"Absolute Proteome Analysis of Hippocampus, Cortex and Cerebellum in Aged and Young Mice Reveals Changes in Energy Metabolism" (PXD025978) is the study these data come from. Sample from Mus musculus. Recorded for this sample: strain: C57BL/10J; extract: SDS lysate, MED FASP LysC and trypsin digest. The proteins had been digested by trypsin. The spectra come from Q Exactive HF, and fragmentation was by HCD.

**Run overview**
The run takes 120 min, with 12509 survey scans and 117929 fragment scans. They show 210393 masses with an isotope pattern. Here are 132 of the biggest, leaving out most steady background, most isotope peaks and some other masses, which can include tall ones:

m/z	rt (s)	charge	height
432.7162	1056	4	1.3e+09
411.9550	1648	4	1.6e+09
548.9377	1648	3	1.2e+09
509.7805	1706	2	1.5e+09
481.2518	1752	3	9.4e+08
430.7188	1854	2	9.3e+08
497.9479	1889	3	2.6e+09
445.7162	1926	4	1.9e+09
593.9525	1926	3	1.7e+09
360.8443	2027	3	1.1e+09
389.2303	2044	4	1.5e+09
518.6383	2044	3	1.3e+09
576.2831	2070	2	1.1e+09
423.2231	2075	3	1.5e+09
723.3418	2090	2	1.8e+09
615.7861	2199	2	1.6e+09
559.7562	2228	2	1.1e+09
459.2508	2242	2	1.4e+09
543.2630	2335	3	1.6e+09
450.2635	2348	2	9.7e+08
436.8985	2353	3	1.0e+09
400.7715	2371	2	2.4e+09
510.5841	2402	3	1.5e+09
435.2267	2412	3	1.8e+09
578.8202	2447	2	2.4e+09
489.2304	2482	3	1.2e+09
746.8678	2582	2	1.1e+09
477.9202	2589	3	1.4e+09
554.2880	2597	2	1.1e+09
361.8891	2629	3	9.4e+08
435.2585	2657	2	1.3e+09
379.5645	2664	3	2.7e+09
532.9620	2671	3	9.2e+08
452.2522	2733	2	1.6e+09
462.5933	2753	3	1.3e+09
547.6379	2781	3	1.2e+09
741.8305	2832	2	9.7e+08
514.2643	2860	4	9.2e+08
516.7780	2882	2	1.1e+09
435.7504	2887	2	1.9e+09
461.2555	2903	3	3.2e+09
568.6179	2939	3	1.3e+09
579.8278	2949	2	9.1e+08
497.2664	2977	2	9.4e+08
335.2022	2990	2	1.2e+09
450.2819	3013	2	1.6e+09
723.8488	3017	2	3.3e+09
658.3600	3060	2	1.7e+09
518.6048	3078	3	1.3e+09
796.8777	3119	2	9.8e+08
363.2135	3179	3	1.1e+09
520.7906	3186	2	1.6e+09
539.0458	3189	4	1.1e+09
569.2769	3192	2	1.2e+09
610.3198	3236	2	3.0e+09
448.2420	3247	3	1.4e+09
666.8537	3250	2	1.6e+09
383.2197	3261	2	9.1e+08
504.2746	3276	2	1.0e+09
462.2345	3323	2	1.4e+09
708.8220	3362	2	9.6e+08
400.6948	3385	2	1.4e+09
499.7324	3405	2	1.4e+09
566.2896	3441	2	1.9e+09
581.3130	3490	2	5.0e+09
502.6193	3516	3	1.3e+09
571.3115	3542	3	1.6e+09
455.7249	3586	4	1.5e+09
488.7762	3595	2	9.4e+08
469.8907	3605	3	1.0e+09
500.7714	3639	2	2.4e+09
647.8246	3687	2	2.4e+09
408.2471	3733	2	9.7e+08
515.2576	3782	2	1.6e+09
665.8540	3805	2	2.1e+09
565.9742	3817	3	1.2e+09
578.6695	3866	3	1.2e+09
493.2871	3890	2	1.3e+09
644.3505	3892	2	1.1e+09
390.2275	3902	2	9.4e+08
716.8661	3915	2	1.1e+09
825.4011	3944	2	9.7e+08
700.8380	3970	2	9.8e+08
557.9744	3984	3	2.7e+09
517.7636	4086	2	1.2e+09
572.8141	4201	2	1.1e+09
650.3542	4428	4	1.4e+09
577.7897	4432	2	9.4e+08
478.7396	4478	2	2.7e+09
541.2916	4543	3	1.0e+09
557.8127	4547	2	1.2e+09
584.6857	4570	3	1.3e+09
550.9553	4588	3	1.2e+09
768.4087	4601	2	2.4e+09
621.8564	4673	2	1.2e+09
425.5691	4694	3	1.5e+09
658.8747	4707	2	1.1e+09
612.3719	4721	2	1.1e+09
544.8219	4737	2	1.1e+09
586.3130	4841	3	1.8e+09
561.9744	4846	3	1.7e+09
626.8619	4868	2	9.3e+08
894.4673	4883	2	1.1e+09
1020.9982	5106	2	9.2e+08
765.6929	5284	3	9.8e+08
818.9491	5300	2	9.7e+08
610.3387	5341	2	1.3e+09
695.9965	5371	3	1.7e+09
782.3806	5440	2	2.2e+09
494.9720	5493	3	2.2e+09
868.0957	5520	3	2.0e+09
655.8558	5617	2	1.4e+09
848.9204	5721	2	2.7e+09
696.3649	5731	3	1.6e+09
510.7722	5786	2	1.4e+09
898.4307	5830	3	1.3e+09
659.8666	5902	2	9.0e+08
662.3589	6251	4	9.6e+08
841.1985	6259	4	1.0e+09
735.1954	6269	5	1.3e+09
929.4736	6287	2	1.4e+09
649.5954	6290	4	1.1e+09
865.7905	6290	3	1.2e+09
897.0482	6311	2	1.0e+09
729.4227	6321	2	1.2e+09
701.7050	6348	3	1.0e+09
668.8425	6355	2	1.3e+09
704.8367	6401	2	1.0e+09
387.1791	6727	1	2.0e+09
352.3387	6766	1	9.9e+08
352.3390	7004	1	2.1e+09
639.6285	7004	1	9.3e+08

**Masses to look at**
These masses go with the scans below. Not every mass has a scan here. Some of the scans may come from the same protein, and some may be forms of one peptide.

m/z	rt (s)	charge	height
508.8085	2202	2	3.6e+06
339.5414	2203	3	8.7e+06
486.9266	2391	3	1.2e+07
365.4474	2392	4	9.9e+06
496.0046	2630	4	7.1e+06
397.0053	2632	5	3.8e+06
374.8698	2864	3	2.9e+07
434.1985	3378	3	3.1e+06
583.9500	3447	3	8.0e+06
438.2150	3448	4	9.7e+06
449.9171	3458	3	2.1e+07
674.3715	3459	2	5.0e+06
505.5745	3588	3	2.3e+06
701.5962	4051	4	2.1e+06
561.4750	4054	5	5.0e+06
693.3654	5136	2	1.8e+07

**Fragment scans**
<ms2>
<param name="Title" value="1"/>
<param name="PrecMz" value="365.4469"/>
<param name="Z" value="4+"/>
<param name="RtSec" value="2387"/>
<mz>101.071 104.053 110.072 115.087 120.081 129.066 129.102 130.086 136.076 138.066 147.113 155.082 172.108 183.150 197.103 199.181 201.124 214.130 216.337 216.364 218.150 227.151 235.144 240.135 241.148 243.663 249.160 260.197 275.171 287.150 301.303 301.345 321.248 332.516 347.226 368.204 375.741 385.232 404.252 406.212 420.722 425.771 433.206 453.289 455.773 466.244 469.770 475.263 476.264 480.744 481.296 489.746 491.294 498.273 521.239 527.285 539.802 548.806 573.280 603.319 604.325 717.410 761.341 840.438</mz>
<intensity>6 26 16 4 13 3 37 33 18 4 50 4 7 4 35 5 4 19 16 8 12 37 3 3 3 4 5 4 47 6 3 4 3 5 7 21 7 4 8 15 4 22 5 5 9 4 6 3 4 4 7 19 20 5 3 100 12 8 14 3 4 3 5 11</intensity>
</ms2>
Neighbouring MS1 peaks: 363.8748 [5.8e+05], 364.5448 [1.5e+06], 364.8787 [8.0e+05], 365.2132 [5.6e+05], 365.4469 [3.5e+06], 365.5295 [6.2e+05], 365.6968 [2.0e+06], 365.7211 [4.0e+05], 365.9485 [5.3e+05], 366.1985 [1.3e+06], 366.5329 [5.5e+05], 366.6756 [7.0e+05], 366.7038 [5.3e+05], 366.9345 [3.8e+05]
Interpretation: GRPGIIRGMDMGAK (prob. 99%)
Fragment assignments: y1 (147.113) | y2 (218.150) | y3 (275.171) | y4 (406.212) | y5 (521.239) | y8++ (433.206) | y9++ (489.746) | b2 (214.130) | b4 (368.204) | b5++ (241.148) | b7++ (375.741) | b8++ (404.252) | b9++ (469.770) | b10++ (527.285) | y1-H2O (129.102) | y1-NH3 (130.086) | y2-NH3 (201.124) | y9-H2O++ (480.744) | b2-NH3 (197.103) | int(GA-CO) (101.071) | int(GA) (129.066) | int(PG) (155.082) | imm. M (104.053)

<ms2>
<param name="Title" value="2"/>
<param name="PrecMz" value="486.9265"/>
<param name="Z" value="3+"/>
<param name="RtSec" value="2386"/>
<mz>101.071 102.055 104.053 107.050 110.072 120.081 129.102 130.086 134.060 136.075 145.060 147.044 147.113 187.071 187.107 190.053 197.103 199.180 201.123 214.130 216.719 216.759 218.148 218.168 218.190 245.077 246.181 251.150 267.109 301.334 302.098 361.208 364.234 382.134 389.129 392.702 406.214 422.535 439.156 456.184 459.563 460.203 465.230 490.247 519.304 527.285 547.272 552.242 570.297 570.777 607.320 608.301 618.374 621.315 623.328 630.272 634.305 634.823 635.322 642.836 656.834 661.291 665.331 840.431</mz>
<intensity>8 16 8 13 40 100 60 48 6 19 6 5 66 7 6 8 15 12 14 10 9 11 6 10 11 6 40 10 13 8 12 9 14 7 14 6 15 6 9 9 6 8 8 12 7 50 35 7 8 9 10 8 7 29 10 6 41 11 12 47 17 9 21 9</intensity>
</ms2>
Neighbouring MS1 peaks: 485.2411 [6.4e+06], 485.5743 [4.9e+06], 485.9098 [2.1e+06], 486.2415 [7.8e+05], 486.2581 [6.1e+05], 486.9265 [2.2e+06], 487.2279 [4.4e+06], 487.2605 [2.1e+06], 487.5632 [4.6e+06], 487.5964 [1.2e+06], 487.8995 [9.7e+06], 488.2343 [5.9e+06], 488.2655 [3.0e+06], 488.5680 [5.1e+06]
Same neutral mass as scan 1, in a different charge state and at about the same time. Recurring here: that scan's b2, b10++, y1, y2 and y4.
Interpretation: GRPGIIRGMDMGAK (prob. 90%)
Fragment assignments: y1 (147.113) | y2 (218.148) | y4 (406.214) | y12++ (623.328) | b2 (214.130) | b10++ (527.285) | b12++ (621.315) | b13++ (656.834) | y1-H2O (129.102) | y1-NH3 (130.086) | y2-NH3 (201.123) | b2-NH3 (197.103) | imm. M (104.053)

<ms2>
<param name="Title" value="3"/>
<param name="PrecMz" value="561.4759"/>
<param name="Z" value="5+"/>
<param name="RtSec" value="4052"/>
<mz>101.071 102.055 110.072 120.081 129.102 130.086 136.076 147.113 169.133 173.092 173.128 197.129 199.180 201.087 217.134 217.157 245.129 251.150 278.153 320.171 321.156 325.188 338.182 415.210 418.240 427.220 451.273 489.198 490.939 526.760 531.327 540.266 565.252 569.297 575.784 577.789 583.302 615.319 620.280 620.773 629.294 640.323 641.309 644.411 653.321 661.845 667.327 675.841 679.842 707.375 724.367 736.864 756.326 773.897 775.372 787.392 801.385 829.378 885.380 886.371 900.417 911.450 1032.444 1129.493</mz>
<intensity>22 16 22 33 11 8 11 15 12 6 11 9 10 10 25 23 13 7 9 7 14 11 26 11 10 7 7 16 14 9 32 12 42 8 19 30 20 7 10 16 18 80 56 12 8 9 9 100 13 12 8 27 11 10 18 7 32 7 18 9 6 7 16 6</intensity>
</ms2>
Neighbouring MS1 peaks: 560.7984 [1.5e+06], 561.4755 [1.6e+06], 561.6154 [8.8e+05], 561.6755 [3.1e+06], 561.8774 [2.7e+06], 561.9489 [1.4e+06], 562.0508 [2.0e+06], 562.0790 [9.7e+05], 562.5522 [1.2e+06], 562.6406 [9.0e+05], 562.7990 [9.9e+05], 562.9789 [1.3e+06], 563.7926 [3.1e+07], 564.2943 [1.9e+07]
Interpretation: SIHLSDERNLNAPVQPFEDPEHMK (prob. 99%)
Fragment assignments: y1 (147.113) | y2 (278.153) | y3 (415.210) | y5 (641.309) | y5++ (321.156) | y6 (756.326) | y7 (885.380) | y8 (1032.444) | y9 (1129.493) | y9++ (565.252) | b3 (338.182) | b6 (653.321) | b9++ (526.760) | b10++ (583.302) | b11++ (640.323) | b11+++ (427.220) | b12++ (675.841) | b13++ (724.367) | b14++ (773.897) | y1-H2O (129.102) | y1-NH3 (130.086) | y10-H2O++ (620.280) | y10-NH3++ (620.773) | b3-H2O (320.171) | b4-H2O++ (217.134) | b12-NH3++ (667.327) | a2 (173.128) | int(PV-CO) (169.133) | int(PV) (197.129) | int(PF) (245.129) | int(IH) (251.150) | int(PVQ) (325.188) | int(PFED) (489.198) | imm. Q (101.071) | imm. E (102.055) | imm. H (110.072) | imm. F (120.081)

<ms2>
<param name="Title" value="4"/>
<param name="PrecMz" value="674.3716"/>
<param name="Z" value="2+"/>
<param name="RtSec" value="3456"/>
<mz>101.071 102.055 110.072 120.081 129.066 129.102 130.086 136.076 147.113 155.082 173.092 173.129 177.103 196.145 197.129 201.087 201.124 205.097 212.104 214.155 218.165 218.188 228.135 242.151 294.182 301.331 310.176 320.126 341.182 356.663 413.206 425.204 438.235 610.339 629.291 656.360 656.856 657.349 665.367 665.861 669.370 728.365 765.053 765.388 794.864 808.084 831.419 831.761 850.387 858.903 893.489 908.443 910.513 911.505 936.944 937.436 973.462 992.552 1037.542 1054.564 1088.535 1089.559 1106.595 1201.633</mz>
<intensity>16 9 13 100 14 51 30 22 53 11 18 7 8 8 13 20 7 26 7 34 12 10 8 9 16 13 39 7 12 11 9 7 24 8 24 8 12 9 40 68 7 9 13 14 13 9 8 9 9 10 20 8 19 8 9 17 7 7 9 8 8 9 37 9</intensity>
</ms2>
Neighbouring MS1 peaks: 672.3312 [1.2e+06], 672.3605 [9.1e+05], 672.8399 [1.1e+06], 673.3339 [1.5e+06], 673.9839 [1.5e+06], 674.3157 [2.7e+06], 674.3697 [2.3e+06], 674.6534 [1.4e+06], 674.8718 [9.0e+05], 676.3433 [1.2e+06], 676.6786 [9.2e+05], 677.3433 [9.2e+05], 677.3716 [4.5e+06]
Interpretation: QINVARLDGSFK (prob. 99%)
Fragment assignments: y1 (147.113) | y2 (294.182) | y4 (438.235) | y8 (893.489) | y9 (992.552) | y10 (1106.595) | y11++ (610.339) | b2 (242.151) | b8 (910.513) | b10 (1054.564) | b11 (1201.633) | y1-H2O (129.102) | y1-NH3 (130.086) | y10-NH3 (1089.559) | b10-NH3 (1037.542) | a1 (101.071) | a2 (214.155) | precursor-H2O++ (665.367) | precursor-NH3++ (665.861) | int(IN) (228.135) | imm. F (120.081)
Apparently also in the isolation window: FGVQSERQDSSAVGFDYK, charge 3, m/z 673.98; its peaks: b2 (205.097) | y2 (310.176) | y3 (425.204) | y5 (629.291) | y6 (728.365) | y9 (973.462)

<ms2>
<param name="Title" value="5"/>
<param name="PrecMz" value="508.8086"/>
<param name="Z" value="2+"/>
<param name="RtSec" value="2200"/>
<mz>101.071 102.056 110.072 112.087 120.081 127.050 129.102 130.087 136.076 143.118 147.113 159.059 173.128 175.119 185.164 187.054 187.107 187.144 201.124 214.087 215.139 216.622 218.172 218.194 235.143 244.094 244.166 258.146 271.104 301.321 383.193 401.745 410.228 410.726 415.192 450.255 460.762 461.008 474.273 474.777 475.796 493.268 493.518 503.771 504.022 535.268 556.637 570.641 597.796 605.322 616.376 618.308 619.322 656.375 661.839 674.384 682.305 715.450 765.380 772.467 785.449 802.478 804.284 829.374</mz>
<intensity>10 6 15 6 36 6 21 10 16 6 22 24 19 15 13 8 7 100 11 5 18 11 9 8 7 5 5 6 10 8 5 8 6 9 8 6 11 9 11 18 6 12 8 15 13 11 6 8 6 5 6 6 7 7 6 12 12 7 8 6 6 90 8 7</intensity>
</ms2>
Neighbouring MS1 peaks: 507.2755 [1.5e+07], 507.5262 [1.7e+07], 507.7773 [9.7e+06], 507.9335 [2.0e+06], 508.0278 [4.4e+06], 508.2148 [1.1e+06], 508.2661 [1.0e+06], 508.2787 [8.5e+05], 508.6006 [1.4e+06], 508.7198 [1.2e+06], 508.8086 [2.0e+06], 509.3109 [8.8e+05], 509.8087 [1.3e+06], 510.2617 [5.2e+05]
Interpretation: TISVARLEK (prob. 95%)
Fragment assignments: y1 (147.113) | y5 (616.376) | y6 (715.450) | y7 (802.478) | y7++ (401.745) | b2 (215.139) | y1-H2O (129.102) | y1-NH3 (130.087) | y2-H2O (258.146) | y7-NH3 (785.449) | a2 (187.144) | imm. E (102.056) | imm. R-NH3 (112.087)

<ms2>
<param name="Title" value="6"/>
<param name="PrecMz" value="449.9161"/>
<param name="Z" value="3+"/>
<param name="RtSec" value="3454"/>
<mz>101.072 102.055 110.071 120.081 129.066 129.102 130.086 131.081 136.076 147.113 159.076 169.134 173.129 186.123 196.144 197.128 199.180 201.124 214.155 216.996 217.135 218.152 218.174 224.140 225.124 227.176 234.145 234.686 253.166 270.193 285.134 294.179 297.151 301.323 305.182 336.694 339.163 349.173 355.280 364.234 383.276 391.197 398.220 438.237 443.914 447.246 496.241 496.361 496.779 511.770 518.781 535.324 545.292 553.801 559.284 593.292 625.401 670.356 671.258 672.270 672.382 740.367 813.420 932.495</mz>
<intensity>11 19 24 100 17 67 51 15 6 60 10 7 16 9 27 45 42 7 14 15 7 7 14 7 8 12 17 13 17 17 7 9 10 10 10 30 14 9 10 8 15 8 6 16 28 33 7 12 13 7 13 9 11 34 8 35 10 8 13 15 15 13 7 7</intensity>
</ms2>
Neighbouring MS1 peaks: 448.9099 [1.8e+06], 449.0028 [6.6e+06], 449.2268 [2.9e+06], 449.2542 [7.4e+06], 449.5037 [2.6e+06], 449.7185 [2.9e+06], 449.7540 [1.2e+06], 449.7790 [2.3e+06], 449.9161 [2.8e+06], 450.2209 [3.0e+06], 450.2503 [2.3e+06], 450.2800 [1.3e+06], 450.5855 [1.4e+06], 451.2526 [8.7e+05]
The same neutral mass as scan 4, at another charge and at about the same time. The peaks in common include scan 4's y1, y2 and y4.
Interpretation: QINVARLDGSFK (prob. 99%)
Fragment assignments: y1 (147.113) | y2 (294.179) | y4 (438.237) | y8++ (447.246) | y9++ (496.779) | y10++ (553.801) | y1-H2O (129.102) | y1-NH3 (130.086) | y10-NH3++ (545.292) | b2-H2O (224.140) | b2-NH3 (225.124) | b3-NH3 (339.163) | b10-H2O++ (518.781) | a1 (101.072) | a2 (214.155) | precursor-H2O+++ (443.914) | imm. F (120.081)
Apparently also in the isolation window: IRLLEEQLQHEVASK, charge 4, m/z 449.00; its peaks: y2 (234.145) | b2 (270.193) | y3 (305.182) | b3 (383.276) | b4 (496.361) | b5 (625.401) | y6 (670.356)

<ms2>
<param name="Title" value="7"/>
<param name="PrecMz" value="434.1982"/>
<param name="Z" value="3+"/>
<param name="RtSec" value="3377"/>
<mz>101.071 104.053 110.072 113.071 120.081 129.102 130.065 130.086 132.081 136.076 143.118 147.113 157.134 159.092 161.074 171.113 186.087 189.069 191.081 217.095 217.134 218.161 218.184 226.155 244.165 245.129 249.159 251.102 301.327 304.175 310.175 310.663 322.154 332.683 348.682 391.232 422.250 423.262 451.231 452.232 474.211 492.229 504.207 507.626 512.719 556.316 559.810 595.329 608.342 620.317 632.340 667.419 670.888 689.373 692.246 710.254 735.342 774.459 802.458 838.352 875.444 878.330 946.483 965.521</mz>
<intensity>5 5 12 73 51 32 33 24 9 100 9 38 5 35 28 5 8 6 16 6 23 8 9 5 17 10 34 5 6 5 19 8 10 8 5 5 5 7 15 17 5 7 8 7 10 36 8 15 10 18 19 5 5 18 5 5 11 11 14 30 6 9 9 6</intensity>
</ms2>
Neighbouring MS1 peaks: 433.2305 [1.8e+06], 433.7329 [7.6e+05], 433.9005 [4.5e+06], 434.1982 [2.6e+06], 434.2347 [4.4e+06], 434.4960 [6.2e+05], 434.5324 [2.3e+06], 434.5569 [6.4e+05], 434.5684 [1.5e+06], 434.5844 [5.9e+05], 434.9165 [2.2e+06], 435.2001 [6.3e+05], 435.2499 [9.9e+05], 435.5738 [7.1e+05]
Interpretation: LYWCDARMDK (prob. 99%)
Fragment assignments: y1 (147.113) | y5 (620.317) | y5++ (310.663) | y6 (735.342) | y7 (838.352) | y8++ (512.719) | y1-H2O (129.102) | y1-NH3 (130.086) | y8-NH3++ (504.207) | a2 (249.159) | int(DARM) (474.211) | imm. M (104.053) | imm. Y (136.076) | imm. W (159.092)

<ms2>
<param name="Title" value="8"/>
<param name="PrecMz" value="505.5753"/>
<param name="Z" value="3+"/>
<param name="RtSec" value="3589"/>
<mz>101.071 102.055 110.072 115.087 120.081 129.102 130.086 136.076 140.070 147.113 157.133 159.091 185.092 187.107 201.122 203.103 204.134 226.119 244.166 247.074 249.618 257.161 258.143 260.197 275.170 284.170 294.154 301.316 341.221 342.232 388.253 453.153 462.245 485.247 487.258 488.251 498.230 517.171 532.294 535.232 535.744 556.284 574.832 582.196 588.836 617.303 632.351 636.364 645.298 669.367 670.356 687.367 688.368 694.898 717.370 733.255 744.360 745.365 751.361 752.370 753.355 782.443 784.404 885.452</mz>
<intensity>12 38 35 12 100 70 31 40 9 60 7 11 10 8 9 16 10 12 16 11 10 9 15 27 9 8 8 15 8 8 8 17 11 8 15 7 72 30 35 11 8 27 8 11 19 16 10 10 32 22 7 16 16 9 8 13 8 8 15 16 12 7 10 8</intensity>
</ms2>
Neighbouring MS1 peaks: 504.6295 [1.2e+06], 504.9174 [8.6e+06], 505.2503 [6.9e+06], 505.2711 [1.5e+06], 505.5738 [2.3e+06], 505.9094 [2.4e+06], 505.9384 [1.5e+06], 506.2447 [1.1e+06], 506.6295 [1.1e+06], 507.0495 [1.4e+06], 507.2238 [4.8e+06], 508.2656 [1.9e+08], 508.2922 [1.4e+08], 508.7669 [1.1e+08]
Interpretation: PGGCSDICLLANSHK (prob. 99%)
Fragment assignments: y1 (147.113) | y2 (284.170) | y4 (485.247) | y5 (556.284) | y6 (669.367) | y8 (885.452) | b6 (517.171) | y1-H2O (129.102) | y1-NH3 (130.086) | imm. H (110.072)

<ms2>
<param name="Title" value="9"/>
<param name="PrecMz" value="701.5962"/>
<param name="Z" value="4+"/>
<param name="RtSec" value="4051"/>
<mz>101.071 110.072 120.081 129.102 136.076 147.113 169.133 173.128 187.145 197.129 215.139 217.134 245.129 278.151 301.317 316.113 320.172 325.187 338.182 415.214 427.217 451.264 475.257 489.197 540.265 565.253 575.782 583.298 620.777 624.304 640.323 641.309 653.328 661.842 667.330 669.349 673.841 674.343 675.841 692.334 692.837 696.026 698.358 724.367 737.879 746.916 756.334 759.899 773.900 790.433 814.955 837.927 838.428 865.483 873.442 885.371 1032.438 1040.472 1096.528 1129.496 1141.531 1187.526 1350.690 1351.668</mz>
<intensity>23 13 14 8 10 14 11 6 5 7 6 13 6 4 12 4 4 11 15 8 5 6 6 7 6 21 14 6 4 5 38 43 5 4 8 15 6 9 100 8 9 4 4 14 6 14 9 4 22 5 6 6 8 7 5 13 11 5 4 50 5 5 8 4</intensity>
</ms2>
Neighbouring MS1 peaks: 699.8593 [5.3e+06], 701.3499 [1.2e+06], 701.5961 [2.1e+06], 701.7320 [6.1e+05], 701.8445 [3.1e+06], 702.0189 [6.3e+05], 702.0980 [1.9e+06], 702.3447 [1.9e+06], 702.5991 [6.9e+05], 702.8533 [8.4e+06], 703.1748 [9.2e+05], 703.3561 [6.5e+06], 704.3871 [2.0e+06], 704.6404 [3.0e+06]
Same neutral mass as scan 3, at another charge and at about the same time. Recurring here: that scan's y2, y3, y5, y6, y7, y8, y9 and y9++.
Interpretation: SIHLSDERNLNAPVQPFEDPEHMK (prob. 90%)
Fragment assignments: y1 (147.113) | y2 (278.151) | y3 (415.214) | y5 (641.309) | y6 (756.334) | y7 (885.371) | y8 (1032.438) | y9 (1129.496) | y9++ (565.253) | b3 (338.182) | b4 (451.264) | b6 (653.328) | b10++ (583.298) | b11++ (640.323) | b11+++ (427.217) | b12 (1350.690) | b12++ (675.841) | b13++ (724.367) | b14++ (773.900) | b15++ (837.927) | y1-H2O (129.102) | y10-NH3++ (620.777) | b3-H2O (320.172) | b4-H2O++ (217.134) | b12-NH3++ (667.330) | a2 (173.128) | int(PV-CO) (169.133) | int(PV) (197.129) | int(PF) (245.129) | int(PVQ) (325.187) | int(PFED) (489.197) | imm. Q (101.071) | imm. H (110.072) | imm. F (120.081) | b15++ isotope (838.428)

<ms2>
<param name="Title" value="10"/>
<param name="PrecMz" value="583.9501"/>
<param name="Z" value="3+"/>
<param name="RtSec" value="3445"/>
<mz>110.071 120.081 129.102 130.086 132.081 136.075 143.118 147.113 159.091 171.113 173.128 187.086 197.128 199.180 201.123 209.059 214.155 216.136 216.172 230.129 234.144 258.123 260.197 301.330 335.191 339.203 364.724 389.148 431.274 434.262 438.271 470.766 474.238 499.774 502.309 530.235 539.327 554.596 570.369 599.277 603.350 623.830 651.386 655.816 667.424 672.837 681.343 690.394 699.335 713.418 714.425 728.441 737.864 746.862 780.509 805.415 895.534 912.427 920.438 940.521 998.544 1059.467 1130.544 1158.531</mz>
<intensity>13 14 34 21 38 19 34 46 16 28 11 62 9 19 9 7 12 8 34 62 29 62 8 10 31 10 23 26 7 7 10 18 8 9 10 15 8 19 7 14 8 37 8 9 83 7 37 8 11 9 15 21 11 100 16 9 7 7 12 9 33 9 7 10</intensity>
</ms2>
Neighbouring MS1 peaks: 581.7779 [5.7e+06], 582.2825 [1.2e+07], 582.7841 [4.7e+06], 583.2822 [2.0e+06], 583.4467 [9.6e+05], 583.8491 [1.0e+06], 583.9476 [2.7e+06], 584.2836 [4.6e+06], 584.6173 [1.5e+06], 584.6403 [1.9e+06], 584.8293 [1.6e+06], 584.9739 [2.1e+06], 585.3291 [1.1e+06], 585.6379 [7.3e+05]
Interpretation: AWMDGSHRDIFVTSK (prob. 99%)
Fragment assignments: y1 (147.113) | y2 (234.144) | y3 (335.191) | y4 (434.262) | y11++ (623.830) | y12++ (681.343) | y13++ (746.862) | b2 (258.123) | y1-H2O (129.102) | y1-NH3 (130.086) | y2-H2O (216.136) | y12-NH3++ (672.837) | y13-H2O++ (737.864) | a2 (230.129) | imm. H (110.071) | imm. F (120.081) | imm. W (159.091)
Apparently also in the isolation window: QILSLNYDDSTAAGRK, charge 3, m/z 584.64; its peaks: y4 (431.274) | y5 (502.309) | y8 (805.415) | y9 (920.438)

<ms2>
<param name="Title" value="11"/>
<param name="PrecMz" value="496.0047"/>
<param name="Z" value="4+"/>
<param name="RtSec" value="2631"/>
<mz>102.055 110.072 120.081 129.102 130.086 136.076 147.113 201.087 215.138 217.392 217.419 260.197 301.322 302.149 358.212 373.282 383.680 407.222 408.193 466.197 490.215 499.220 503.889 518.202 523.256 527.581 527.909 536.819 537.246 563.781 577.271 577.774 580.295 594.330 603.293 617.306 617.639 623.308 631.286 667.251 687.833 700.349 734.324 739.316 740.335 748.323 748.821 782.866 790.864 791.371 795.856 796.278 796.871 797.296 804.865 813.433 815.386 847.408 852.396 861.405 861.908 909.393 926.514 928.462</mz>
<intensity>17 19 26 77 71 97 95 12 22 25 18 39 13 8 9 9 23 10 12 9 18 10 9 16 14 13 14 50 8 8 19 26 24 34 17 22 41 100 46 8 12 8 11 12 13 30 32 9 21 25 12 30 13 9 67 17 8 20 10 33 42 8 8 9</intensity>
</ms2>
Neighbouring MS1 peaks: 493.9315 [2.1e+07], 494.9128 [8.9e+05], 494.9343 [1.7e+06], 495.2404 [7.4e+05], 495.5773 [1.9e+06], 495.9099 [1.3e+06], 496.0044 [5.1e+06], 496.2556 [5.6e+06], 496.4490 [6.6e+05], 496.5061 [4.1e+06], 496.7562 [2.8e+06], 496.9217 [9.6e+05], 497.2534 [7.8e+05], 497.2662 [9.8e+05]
Interpretation: IERCEYDGSHRYVILK (prob. 99%)
Fragment assignments: y1 (147.113) | y2 (260.197) | y3 (373.282) | y9++ (536.819) | y9+++ (358.212) | y10++ (594.330) | y14+++ (580.295) | y15+++ (623.308) | b5 (631.286) | b12+++ (503.889) | b13++ (804.865) | b14++ (861.405) | y1-H2O (129.102) | y1-NH3 (130.086) | b13-H2O++ (795.856) | b14-H2O++ (852.396) | a2 (215.138) | a5 (603.293) | int(ERCE) (518.202) | imm. E (102.055) | imm. H (110.072) | imm. Y (136.076) | b14++ isotope (861.908)

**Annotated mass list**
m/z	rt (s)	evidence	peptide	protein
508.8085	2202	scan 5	TISVARLEK	Lrp1 (or a close relative)
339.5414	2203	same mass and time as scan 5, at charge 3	TISVARLEK	Lrp1 (or a close relative)
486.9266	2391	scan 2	GRPGIIRGMDMGAK	Lrp1
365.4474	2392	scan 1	GRPGIIRGMDMGAK	Lrp1
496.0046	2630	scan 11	IERCEYDGSHRYVILK	Lrp1
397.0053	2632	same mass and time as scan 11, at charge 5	IERCEYDGSHRYVILK	Lrp1
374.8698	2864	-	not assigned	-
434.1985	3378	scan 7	LYWCDARMDK	Lrp1
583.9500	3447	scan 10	AWMDGSHRDIFVTSK	Lrp1
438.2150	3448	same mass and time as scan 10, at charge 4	AWMDGSHRDIFVTSK	Lrp1
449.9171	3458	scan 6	QINVARLDGSFK	Lrp1
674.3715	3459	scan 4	QINVARLDGSFK	Lrp1
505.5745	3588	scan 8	PGGCSDICLLANSHK	Lrp1
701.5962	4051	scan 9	SIHLSDERNLNAPVQPFEDPEHMK	Lrp1
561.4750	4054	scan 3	SIHLSDERNLNAPVQPFEDPEHMK	Lrp1
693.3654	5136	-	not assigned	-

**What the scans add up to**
- Scans 1, 2, 3, 4, 5, 6, 7, 8, 9, 10 and 11: 8 peptides of Prolow-density lipoprotein receptor-related protein 1 (Lrp1, Q91ZX7). These scans cover residues 487-501, 534-547, 627-635, 683-697, 1684-1695, 2067-2076, 2212-2235 and 2402-2417 of its 4545 residues. 1 of the peptides could also come from a close relative.